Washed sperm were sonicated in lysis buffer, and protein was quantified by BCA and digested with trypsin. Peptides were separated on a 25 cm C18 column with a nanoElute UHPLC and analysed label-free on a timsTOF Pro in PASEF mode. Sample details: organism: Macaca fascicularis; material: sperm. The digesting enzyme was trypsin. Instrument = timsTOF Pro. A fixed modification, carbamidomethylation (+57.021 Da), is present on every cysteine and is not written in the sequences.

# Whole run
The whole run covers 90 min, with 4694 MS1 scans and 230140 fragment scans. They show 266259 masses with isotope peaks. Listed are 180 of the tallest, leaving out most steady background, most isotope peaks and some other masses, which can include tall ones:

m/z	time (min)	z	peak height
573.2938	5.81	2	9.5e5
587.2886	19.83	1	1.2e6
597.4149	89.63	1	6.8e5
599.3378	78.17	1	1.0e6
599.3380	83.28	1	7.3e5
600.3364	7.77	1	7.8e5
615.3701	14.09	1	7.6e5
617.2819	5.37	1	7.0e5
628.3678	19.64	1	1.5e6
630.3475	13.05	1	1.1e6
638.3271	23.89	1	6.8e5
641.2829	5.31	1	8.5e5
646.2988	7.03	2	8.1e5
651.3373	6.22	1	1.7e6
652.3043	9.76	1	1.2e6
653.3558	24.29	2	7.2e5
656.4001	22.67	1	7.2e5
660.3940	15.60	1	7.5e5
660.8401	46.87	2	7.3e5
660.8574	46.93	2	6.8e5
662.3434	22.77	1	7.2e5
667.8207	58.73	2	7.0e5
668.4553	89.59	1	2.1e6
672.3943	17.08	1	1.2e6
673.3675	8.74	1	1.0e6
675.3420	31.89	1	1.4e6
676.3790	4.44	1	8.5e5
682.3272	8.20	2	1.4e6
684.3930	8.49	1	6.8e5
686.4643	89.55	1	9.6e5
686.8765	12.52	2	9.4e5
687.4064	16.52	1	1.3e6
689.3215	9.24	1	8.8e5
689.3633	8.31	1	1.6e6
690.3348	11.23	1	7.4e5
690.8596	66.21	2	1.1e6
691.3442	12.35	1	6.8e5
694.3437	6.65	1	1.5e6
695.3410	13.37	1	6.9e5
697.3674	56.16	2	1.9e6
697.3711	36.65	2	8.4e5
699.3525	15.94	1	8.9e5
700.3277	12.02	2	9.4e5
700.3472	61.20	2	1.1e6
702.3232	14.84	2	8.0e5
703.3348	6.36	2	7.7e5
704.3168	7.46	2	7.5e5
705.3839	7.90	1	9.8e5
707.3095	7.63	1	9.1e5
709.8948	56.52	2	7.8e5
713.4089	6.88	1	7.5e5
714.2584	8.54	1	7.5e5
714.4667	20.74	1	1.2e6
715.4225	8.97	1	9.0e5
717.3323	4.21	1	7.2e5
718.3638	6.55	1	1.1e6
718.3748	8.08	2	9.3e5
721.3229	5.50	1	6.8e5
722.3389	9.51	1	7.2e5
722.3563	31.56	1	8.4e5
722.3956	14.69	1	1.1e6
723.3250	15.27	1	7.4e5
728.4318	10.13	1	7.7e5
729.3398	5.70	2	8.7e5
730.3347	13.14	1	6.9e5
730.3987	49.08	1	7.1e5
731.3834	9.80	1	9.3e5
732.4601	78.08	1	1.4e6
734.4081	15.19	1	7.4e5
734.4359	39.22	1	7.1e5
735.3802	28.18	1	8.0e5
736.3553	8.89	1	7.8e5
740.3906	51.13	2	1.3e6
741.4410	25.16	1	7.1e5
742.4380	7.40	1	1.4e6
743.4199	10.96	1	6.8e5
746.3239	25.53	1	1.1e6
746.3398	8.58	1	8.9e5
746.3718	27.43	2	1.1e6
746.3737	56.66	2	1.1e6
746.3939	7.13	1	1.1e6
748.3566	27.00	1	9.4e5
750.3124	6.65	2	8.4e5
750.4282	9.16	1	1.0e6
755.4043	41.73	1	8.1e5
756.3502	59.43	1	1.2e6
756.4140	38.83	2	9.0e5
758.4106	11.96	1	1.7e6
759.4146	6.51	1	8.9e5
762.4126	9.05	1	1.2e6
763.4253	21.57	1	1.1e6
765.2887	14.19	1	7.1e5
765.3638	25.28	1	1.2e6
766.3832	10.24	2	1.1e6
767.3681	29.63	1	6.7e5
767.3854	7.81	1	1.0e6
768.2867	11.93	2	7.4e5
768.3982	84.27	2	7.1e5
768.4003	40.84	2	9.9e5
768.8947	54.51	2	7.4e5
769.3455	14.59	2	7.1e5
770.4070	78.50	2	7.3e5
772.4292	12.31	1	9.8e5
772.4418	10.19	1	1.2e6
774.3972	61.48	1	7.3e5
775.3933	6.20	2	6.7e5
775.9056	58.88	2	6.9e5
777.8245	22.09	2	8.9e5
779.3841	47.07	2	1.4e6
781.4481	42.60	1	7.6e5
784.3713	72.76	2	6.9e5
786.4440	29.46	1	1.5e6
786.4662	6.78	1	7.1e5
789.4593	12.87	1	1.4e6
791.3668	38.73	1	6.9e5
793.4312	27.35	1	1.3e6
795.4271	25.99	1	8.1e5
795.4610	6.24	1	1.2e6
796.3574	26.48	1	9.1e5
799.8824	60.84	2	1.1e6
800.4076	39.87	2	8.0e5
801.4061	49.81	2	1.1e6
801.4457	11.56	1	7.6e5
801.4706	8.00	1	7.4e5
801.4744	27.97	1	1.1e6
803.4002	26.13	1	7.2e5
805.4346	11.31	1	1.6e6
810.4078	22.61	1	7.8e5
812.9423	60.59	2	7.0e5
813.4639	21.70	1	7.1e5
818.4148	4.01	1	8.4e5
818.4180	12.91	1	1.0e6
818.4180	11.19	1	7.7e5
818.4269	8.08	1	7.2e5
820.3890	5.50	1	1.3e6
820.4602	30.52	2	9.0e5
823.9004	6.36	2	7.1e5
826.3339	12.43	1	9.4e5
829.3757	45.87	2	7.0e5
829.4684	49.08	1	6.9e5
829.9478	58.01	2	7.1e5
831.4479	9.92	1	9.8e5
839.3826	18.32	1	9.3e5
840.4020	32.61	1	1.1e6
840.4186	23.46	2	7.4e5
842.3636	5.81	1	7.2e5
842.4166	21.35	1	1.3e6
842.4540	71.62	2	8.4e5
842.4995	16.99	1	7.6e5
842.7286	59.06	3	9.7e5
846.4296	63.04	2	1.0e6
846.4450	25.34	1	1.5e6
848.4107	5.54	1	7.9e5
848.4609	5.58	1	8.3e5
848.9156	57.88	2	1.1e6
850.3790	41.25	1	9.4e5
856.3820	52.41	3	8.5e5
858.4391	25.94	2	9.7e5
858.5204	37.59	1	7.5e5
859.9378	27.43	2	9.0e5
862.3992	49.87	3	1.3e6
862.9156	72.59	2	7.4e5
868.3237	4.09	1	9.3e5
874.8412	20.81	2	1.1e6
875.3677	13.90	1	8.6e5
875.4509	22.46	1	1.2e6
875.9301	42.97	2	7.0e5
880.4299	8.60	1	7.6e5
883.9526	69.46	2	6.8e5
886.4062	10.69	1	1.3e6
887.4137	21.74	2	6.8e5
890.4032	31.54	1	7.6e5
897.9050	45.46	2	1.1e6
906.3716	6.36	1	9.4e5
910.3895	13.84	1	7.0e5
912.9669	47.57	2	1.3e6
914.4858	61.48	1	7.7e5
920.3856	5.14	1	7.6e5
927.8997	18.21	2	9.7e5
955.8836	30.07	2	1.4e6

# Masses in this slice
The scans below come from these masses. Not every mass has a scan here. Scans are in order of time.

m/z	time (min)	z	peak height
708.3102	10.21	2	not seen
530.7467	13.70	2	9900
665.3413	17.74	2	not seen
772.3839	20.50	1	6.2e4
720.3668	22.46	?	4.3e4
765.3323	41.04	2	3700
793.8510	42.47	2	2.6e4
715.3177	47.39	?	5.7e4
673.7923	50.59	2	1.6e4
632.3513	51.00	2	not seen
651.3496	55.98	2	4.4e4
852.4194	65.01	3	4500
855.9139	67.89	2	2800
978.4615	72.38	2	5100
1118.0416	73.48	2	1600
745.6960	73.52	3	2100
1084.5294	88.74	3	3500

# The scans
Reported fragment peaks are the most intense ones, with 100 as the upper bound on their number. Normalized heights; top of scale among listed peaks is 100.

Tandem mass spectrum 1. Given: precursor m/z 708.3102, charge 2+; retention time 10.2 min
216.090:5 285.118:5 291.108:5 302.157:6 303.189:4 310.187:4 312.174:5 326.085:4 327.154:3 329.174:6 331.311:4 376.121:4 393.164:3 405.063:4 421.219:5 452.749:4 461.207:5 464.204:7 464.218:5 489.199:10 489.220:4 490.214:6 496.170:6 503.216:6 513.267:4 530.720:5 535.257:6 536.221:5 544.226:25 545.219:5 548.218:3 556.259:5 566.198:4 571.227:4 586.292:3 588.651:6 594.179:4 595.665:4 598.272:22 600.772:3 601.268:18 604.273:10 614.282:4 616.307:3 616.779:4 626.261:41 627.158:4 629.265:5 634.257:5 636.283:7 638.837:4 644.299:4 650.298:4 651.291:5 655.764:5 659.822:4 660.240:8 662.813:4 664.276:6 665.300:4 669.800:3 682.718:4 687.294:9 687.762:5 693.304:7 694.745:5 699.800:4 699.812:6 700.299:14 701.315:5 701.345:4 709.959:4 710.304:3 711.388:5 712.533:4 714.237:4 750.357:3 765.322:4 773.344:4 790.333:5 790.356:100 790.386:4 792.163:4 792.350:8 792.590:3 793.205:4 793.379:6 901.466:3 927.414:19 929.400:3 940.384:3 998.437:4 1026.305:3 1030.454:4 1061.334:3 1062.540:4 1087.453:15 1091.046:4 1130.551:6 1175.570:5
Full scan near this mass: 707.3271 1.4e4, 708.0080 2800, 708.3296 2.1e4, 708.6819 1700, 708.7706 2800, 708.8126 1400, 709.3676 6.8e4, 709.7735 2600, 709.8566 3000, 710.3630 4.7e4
Explained peaks: 790.36 is y7 | 626.26 is b6 | 544.23 is b10++ | 598.27 is a6 | 927.41 is b9 | 1087.45 is b10 | 464.20 is b9++ | 693.30 is y6 | 636.28 is y5 | 464.22 is y8++ | 489.22 is b5 | 699.80 is prec-NH3++ | 773.34 is y7-NH3 | 600.77 is y10++
Top candidate: SGAICHPGFCPGR, 99%

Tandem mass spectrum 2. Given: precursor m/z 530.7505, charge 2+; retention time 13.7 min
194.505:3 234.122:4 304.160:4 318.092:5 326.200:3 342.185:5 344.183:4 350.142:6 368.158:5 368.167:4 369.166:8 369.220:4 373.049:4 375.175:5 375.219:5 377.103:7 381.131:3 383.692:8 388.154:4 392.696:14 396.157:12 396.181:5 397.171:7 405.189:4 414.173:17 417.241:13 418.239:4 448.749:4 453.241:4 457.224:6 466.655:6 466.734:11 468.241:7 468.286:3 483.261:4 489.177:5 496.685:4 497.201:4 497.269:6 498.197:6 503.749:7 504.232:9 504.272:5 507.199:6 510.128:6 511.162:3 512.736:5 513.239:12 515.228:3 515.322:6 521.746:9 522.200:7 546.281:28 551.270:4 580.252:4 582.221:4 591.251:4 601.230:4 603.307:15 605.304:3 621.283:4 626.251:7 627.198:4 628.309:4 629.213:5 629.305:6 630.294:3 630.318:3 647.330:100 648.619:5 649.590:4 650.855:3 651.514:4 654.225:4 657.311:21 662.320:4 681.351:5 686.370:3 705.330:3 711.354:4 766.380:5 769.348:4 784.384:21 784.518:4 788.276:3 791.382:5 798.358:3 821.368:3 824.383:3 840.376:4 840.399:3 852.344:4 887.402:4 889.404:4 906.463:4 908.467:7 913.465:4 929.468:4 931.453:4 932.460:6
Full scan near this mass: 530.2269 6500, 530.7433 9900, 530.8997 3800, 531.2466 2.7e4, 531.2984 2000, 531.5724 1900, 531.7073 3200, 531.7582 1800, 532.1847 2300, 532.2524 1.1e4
Explained peaks: 647.33 is y5 | 546.28 is y4 | 784.38 is y6 | 414.17 is b3 | 392.70 is y6++ | 417.24 is y3 | 396.16 is b3-H2O | 521.75 is prec-H2O++ | 383.69 is y6-H2O++ | 626.25 is b5-H2O | 457.22 is y7-H2O++ | 766.38 is y6-H2O | 931.45 is y7 | 304.16 is y2 | 630.29 is y5-NH3
Top candidate: EFHTELER, 99%

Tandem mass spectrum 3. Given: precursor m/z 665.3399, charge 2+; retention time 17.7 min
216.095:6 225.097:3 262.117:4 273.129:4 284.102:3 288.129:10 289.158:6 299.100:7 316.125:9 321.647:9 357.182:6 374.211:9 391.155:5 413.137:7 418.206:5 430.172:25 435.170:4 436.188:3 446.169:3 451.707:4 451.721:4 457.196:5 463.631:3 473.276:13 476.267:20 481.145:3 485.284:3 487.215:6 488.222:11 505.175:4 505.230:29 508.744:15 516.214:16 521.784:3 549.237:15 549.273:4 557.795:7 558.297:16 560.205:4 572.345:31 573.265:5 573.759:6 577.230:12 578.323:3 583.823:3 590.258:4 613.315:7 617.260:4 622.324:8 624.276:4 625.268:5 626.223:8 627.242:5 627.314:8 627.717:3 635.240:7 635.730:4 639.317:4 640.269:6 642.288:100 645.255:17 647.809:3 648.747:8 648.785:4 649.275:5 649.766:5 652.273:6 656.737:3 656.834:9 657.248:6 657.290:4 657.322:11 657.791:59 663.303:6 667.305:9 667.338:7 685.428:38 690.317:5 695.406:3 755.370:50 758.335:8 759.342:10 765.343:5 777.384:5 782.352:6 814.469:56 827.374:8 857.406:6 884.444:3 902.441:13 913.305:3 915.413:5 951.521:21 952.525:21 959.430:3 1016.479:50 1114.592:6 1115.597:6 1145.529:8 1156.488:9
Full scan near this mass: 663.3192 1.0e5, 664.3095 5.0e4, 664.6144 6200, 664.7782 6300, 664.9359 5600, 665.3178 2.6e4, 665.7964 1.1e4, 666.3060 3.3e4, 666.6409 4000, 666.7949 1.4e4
Explained peaks: 814.47 is y7 | 685.43 is y6 | 572.35 is y5 | 952.53 is y8 isotope | 951.52 is y8 | 476.27 is y8++ | 645.26 is b5 | 516.21 is b4 | 473.28 is y4 | 488.22 is a4 | 374.21 is y3 | 656.83 is prec-NH3++ | 758.34 is b6 | 557.80 is y9++ | 613.32 is y10-NH3++ | 857.41 is b7 | 1115.60 is y9 isotope | 216.10 is b2 | 1114.59 is y9 | 357.18 is y3-NH3 | 627.24 is b5-H2O | 617.26 is a5
Top candidate: SQYHELVVQAR, 99%

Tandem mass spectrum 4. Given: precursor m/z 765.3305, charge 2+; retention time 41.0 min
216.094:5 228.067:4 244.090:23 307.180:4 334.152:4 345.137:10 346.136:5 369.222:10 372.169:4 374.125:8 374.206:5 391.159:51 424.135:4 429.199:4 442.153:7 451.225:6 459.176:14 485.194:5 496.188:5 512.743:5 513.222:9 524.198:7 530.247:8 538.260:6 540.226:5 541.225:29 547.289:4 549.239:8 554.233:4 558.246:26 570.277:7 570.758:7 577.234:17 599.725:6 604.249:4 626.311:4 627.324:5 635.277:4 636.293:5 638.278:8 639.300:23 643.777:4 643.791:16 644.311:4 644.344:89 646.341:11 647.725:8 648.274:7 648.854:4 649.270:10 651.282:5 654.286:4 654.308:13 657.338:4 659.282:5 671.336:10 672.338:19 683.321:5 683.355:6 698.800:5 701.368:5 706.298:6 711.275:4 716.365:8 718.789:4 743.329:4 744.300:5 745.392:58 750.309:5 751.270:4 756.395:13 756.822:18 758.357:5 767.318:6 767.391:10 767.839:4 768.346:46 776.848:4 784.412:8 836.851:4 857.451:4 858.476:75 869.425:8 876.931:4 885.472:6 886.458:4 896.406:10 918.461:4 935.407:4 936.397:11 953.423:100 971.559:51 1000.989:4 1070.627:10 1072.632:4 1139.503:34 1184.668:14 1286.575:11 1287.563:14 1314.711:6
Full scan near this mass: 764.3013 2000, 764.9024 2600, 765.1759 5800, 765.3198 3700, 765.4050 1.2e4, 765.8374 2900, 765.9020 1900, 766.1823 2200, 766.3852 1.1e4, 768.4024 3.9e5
Explained peaks: 953.42 is y8 | 391.16 is b3 | 768.35 is y6 | 1139.50 is y9 | 639.30 is y5 | 244.09 is b2 | 756.82 is prec-NH3++ | 577.23 is b4 | 643.79 is y10++ | 936.40 is y8-NH3 | 1286.58 is y10 | 896.41 is y7 | 374.13 is b3-NH3 | 549.24 is a4 | 538.26 is y4 | 451.23 is y3 | 216.09 is a2 | 744.30 is b6-H2O | 698.80 is y11-H2O++ | 935.41 is y8-H2O | 635.28 is y10-NH3++
Top candidate: DQFWGQETSFER, 99%

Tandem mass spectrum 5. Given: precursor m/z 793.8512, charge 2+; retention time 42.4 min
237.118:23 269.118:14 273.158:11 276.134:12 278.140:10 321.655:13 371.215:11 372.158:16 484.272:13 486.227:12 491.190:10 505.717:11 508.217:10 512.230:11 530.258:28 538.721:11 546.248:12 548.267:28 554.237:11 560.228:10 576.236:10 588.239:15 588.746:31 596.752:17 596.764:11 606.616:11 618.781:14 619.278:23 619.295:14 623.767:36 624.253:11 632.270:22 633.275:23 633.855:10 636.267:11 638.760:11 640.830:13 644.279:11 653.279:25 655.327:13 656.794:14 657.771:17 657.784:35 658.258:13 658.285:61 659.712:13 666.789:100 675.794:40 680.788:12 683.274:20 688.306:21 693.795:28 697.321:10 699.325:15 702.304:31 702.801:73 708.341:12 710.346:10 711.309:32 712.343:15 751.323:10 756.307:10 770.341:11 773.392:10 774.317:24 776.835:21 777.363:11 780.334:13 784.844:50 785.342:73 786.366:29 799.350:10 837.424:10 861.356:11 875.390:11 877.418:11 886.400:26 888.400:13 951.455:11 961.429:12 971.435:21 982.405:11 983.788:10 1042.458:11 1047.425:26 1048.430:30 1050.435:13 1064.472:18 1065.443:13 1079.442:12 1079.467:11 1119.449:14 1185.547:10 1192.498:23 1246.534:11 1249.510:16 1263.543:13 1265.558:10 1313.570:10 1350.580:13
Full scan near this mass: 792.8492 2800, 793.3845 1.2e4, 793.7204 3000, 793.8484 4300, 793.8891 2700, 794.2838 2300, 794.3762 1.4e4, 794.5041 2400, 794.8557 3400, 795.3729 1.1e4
Explained peaks: 666.79 is b12-H2O++ | 702.80 is b13-NH3++ | 785.34 is prec-NH3++ | 784.84 is prec-H2O++ | 675.79 is b12++ | 623.77 is b11-NH3++ | 711.31 is b13++ | 702.30 is b13-H2O++ | 1048.43 is b8-NH3 isotope | 886.40 is b7-H2O | 1047.43 is b8-NH3 | 774.32 is b6-NH3 | 237.12 is y2 | 1192.50 is b10 | 632.27 is b11++ | 683.27 is y7 | 1064.47 is b8 | 372.16 is b3-H2O | 588.24 is b10-NH3++ | 1350.58 is b12 | 1263.54 is b11 | 276.13 is b2 | 636.27 is b5-H2O | 596.76 is b10++ | 1246.53 is b11-NH3
Top candidate: QFNYTHICAGASAF, 99%

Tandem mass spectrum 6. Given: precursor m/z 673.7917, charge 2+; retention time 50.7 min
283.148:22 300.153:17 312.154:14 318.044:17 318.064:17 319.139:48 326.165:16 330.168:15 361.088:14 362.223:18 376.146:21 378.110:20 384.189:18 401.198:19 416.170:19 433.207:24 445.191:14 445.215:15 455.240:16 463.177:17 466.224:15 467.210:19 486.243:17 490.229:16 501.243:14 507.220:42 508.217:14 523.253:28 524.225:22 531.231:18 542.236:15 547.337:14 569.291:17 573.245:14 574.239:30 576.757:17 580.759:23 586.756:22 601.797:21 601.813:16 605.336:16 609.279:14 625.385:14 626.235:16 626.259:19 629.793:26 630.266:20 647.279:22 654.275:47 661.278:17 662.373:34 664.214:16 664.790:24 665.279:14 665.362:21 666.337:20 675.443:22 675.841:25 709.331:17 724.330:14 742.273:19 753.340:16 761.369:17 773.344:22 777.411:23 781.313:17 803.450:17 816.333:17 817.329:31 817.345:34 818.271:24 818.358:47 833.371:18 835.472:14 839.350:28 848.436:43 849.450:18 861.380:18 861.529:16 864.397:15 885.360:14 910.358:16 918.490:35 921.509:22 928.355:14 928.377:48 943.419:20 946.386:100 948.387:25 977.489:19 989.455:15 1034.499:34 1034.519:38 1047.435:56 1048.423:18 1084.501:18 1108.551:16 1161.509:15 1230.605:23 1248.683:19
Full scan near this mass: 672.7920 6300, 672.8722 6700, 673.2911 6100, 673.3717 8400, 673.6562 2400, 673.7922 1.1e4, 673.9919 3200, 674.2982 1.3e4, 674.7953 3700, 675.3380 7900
Explained peaks: 946.39 is y7 | 1047.44 is y8 | 319.14 is y2 | 928.38 is y7-H2O | 654.28 is y5 | 507.22 is y4 | 817.35 is y6 | 664.79 is prec-H2O++ | 580.76 is y9++ | 524.23 is y8++ | 401.20 is b4 | 300.15 is b3 | 665.28 is prec-NH3++
Top candidate: ADLTEYFSTHY, 99%

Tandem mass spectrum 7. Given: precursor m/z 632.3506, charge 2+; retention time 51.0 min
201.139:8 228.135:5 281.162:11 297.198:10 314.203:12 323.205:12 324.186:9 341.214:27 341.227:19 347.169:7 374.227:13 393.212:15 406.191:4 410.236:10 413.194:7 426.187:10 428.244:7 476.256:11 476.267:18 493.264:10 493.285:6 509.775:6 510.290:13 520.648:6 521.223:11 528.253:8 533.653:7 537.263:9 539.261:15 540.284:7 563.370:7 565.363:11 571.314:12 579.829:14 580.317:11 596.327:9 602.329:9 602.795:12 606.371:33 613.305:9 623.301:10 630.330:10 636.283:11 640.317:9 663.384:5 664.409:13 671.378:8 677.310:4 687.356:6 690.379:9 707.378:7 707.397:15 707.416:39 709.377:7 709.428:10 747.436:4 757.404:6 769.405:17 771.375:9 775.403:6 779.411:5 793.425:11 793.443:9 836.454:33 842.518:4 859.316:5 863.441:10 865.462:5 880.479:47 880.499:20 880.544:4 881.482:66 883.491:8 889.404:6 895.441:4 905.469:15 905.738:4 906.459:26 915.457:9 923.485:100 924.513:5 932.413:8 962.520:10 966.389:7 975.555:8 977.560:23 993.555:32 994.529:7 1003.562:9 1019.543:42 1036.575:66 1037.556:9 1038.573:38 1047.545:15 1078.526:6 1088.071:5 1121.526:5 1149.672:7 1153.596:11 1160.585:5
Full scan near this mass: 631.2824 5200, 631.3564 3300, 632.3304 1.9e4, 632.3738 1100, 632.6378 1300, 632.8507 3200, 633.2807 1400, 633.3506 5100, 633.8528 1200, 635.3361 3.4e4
Explained peaks: 923.49 is y7 | 1036.58 is y8 | 1019.54 is y8-NH3 | 707.42 is y5 | 836.45 is y6 | 606.37 is y4 | 341.21 is b3 | 906.46 is y7-NH3 | 476.27 is y3-NH3 | 905.47 is y7-H2O | 323.21 is b3-H2O | 314.20 is LLS internal | 410.24 is b4-H2O | 324.19 is b3-NH3 | 690.38 is y5-NH3 | 640.32 is b6-H2O | 1149.67 is y9 | 428.24 is b4 | 493.29 is y3 | 509.78 is y8-H2O++ | 228.14 is b2
Top candidate: NLLSETIFK[Carbamyl]R, 90%

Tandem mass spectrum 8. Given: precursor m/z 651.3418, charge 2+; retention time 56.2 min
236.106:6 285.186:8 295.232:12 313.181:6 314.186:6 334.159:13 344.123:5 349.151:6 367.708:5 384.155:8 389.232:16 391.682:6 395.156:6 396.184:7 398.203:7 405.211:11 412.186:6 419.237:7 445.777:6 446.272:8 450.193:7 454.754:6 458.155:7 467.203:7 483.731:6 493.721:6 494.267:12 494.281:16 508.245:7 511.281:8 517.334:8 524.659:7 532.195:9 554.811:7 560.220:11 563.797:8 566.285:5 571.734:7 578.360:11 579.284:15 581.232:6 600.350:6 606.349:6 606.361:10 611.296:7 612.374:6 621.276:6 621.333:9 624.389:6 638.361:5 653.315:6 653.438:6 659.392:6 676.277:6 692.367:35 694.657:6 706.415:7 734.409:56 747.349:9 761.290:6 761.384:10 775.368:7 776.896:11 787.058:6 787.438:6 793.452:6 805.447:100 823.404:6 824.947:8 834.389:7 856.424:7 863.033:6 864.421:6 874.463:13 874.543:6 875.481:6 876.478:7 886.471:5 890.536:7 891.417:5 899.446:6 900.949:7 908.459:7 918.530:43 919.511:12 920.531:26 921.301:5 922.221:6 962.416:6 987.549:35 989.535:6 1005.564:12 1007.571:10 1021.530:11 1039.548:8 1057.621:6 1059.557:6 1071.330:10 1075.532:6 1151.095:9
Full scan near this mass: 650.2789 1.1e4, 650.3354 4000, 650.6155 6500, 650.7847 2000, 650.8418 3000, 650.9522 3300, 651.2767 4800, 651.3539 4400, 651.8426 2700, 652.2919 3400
Explained peaks: 805.45 is b7 | 734.41 is b6 | 918.53 is b8 | 987.55 is b9-H2O | 494.28 is b9-H2O++ | 1005.56 is b9 | 578.36 is a5 | 606.36 is b5 | 384.16 is y3 | 706.42 is a6 | 508.25 is IEHQ internal | 890.54 is a8 | 962.42 is y8 | 787.44 is b7-H2O | 313.18 is QAI internal | 367.71 is b6++
Top candidate: LLIEHQAISFM, 98%

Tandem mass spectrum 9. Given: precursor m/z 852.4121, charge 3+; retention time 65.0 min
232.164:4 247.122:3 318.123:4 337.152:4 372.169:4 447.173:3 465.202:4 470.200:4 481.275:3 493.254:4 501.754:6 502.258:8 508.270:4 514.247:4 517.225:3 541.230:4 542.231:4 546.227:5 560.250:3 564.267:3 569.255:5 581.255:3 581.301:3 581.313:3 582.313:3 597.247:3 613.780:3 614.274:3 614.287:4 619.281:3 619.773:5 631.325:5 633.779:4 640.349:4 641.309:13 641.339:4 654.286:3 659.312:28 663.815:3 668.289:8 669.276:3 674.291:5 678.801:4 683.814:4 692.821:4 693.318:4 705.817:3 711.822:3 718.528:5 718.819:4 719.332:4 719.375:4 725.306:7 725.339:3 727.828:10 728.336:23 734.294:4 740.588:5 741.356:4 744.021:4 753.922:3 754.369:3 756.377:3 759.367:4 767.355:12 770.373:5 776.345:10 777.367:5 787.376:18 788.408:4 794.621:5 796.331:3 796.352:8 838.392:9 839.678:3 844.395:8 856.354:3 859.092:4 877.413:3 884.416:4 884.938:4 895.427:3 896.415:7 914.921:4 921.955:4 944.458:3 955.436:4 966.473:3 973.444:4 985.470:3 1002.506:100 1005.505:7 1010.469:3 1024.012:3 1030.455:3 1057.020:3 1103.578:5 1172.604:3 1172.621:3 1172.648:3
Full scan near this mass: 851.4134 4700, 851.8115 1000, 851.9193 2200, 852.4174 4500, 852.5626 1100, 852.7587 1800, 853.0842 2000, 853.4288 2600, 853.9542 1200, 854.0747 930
Explained peaks: 1002.51 is y8 | 659.31 is b6 | 787.38 is b8 | 641.31 is b6-H2O | 844.40 is b9 | 502.26 is y8++ isotope | 1005.51 is y19++ | 501.75 is y8++ | 546.23 is b5 | 631.33 is a6 | 493.25 is y8-NH3++ | 973.44 is b10 | 884.94 is y16++ | 719.38 is y6 | 955.44 is b10-H2O | 1030.46 is b11 | 1172.62 is y10 | 985.47 is y8-NH3
Top candidate: VETDTIGAGEGPQQAVPWSAWVTR, 90%

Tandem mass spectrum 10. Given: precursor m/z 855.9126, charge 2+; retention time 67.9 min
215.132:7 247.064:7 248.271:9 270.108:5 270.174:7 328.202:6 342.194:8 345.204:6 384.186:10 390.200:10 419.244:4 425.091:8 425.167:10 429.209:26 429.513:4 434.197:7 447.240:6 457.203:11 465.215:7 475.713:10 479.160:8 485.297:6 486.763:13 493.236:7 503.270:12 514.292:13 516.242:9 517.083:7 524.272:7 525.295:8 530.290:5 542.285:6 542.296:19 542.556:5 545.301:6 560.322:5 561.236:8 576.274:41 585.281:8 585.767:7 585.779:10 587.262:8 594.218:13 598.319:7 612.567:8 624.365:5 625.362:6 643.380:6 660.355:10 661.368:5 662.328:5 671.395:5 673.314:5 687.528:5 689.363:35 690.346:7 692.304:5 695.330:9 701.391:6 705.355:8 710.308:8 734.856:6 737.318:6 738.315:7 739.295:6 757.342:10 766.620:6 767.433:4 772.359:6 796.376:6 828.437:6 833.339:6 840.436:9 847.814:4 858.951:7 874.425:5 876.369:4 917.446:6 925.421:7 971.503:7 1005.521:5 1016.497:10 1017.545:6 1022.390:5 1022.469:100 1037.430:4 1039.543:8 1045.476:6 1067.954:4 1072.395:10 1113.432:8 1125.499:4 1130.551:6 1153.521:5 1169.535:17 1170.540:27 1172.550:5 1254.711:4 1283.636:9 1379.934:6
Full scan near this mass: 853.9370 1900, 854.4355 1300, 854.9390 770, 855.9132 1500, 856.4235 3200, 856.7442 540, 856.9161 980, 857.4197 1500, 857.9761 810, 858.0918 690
Explained peaks: 1022.47 is y9 | 576.27 is y5-H2O | 689.36 is b5 | 429.21 is b3 | 542.30 is b4 | 1169.54 is y10 | 585.78 is y10++ isotope | 1016.50 is b8 | 695.33 is y6 | 585.28 is y10++ | 925.42 is y8 | 434.20 is TANF internal | 734.86 is y12++ | 796.38 is y7 | 661.37 is a5
Top candidate: LEWLFPETTANFDK, 99%

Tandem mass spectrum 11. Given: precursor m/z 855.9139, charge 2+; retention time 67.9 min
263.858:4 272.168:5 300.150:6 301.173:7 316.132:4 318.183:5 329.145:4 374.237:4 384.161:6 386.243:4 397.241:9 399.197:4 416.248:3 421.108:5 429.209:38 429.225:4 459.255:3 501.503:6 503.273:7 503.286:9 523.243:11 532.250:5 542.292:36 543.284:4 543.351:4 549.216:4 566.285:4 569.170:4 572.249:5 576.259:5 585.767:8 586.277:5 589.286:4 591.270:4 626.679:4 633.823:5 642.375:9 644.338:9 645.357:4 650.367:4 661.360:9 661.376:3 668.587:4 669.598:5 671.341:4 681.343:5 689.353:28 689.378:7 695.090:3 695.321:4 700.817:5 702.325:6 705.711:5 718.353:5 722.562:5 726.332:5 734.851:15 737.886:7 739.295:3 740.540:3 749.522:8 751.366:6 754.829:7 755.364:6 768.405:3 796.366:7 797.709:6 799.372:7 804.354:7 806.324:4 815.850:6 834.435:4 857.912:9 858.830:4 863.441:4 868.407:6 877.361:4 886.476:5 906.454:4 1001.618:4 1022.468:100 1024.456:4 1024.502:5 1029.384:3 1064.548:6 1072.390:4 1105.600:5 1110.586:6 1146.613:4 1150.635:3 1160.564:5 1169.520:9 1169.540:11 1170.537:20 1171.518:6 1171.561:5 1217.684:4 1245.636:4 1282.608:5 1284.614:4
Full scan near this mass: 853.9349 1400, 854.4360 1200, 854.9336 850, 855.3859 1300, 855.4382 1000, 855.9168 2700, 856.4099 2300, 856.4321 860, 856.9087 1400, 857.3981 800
The same precursor as scan 10 and at about the same time. Shared peaks include scan 10's b3, b4, b5, y9, y10 and y12++.
Explained peaks: 1022.47 is y9 | 429.21 is b3 | 542.29 is b4 | 689.35 is b5 | 734.85 is y12++ | 1169.54 is y10 | 523.24 is y4 | 661.36 is a5 | 799.37 is y13++ | 726.33 is y12-NH3++ | 1282.61 is y11 | 1284.61 is b11-H2O | 768.41 is b6-H2O
Top candidate: LEWLFPETTANFDK, 90%

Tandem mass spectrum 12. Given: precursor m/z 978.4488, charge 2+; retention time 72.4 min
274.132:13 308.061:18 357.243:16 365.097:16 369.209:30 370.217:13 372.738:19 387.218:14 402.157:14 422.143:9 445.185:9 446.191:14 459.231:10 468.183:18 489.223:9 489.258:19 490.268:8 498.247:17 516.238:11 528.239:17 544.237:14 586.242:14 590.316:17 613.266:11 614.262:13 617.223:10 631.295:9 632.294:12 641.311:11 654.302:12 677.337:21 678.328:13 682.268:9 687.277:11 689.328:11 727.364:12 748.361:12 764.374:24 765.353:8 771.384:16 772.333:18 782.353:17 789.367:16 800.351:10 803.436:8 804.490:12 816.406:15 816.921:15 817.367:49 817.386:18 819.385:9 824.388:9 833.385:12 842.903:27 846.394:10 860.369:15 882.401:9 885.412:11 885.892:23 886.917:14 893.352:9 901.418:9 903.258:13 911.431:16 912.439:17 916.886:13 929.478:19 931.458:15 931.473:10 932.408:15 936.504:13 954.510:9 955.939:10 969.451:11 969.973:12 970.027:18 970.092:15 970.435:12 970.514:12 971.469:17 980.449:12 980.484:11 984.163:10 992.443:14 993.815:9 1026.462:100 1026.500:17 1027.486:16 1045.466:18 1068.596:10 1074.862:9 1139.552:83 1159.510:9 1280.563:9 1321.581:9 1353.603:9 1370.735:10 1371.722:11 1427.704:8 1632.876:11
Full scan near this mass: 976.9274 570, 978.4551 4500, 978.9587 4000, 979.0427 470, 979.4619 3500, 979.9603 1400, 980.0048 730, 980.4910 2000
Explained peaks: 1026.46 is y9 | 1139.55 is y10 | 817.37 is b7 | 369.21 is b4-H2O | 764.37 is y7 | 677.34 is y6 | 489.26 is y4 | 1045.47 is b9 | 590.32 is y5 | 912.44 is b8-H2O | 498.25 is b5-H2O | 789.37 is a7 | 911.43 is y8 | 1027.49 is b9-H2O | 387.22 is b4 | 544.24 is LEDW internal | 274.13 is b3 | 654.30 is y11-H2O++ | 833.39 is y14-NH3++ | 885.41 is y15++ | 613.27 is b6-H2O | 969.45 is prec-H2O++ | 631.30 is b6
Top candidate: SVSLEDWLDFSSTNVEK, 99%

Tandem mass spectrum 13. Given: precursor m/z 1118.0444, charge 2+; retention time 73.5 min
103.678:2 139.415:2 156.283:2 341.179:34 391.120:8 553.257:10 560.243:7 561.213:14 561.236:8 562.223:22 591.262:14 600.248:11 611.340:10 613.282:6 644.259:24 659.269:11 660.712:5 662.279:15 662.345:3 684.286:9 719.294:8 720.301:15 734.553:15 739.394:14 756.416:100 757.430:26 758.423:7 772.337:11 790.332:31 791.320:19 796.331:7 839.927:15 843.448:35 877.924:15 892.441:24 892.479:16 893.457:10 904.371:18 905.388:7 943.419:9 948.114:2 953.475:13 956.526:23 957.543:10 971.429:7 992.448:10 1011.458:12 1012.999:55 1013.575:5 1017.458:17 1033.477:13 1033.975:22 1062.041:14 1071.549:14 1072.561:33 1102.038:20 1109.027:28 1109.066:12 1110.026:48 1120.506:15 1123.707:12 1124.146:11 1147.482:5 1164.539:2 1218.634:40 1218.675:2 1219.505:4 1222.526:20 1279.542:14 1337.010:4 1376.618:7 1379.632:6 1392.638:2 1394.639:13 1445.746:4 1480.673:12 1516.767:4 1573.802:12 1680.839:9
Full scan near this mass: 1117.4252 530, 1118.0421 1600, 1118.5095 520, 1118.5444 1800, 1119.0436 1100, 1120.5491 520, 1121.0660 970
Explained peaks: 756.42 is y7 | 1218.63 is y11 | 843.45 is y8 | 790.33 is b8 | 1109.03 is prec-H2O++ | 644.26 is b6-H2O | 956.53 is y9 | 904.37 is b9 | 1017.46 is b10 | 662.28 is b6 | 1279.54 is b12 | 739.39 is y7-NH3 | 1071.55 is y10 | 1573.80 is y15 | 772.34 is b8-H2O | 893.46 is y17-H2O++ | 719.29 is b7 | 561.24 is b5 | 1147.48 is b11-NH3 | 1445.75 is y13 | 1516.77 is y14 | 1164.54 is b11 | 1392.64 is b13
Top candidate: AVCTETGANLFDLSPDNLLGK, 99%

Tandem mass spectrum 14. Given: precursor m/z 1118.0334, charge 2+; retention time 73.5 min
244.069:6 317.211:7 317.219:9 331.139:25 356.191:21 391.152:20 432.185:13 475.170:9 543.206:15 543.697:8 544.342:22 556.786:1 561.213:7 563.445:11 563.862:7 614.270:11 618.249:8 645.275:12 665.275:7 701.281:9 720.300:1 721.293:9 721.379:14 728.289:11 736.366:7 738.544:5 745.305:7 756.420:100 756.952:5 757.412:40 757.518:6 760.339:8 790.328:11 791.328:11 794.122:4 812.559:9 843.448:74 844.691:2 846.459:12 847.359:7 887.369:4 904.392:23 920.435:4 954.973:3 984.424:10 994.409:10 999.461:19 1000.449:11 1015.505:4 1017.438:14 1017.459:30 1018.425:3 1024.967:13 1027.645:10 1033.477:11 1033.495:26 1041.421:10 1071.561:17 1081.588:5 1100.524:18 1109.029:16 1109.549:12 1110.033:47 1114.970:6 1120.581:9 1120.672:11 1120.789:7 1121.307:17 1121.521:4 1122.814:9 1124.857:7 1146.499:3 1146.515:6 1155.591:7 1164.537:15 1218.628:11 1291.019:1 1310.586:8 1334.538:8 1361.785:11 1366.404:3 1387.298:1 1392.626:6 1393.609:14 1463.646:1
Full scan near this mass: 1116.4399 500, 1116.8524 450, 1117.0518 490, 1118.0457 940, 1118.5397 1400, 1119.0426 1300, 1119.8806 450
The same precursor as scan 13 and at about the same time. Recurring here: that scan's b8, b10, b11, b13, y7, y8, y10 and y11.
Explained peaks: 756.42 is y7 | 843.45 is y8 | 1017.46 is b10 | 331.14 is b3 | 904.39 is b9 | 544.34 is y5 | 356.19 is GANL internal | 999.46 is b10-H2O | 1071.56 is y10 | 1109.03 is prec-H2O++ | 1164.54 is b11 | 432.19 is b4 | 1109.55 is prec-NH3++ | 790.33 is b8 | 1218.63 is y11 | 1000.45 is b10-NH3 | 701.28 is b7-H2O | 317.22 is y3 | 1392.63 is b13 | 1146.52 is b11-H2O | 887.37 is b9-NH3
Top candidate: AVCTETGANLFDLSPDNLLGK, 99%

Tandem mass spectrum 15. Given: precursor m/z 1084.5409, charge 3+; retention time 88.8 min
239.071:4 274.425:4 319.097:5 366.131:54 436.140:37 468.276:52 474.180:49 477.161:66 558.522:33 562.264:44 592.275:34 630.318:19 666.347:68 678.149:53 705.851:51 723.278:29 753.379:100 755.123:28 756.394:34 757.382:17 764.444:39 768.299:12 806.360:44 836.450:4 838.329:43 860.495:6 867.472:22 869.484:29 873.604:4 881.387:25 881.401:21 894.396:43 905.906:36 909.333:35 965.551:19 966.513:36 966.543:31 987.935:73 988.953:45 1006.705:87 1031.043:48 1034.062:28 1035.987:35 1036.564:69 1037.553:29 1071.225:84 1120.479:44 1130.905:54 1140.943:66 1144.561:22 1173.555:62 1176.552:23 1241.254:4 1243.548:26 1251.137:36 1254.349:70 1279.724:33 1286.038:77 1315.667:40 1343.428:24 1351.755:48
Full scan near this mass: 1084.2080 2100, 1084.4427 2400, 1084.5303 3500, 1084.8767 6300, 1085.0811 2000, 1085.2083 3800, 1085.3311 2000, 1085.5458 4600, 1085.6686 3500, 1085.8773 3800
Explained peaks: 753.38 is y7 | 1036.56 is y10 | 666.35 is y6 | 1315.67 is y24-NH3++ | 1243.55 is b10 | 881.39 is b7 | 965.55 is y9
Top candidate: MTQIMFETFNVPAMYVAIQAVLSLYASGR, 60%; alternatively anything else, 40%

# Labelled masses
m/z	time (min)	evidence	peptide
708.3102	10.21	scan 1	SGAICHPGFCPGR
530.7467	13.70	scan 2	EFHTELER
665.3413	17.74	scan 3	SQYHELVVQAR
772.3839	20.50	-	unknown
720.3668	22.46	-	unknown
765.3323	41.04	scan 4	DQFWGQETSFER
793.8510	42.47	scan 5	QFNYTHICAGASAF
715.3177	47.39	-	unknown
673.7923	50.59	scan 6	ADLTEYFSTHY
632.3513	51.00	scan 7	NLLSETIFK[Carbamyl]R
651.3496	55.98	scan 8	LLIEHQAISFM
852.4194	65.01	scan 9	VETDTIGAGEGPQQAVPWSAWVTR
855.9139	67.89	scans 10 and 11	LEWLFPETTANFDK
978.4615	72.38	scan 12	SVSLEDWLDFSSTNVEK
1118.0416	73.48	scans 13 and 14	AVCTETGANLFDLSPDNLLGK
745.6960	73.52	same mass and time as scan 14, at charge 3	AVCTETGANLFDLSPDNLLGK
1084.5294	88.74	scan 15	MTQIMFETFNVPAMYVAIQAVLSLYASGR (uncertain)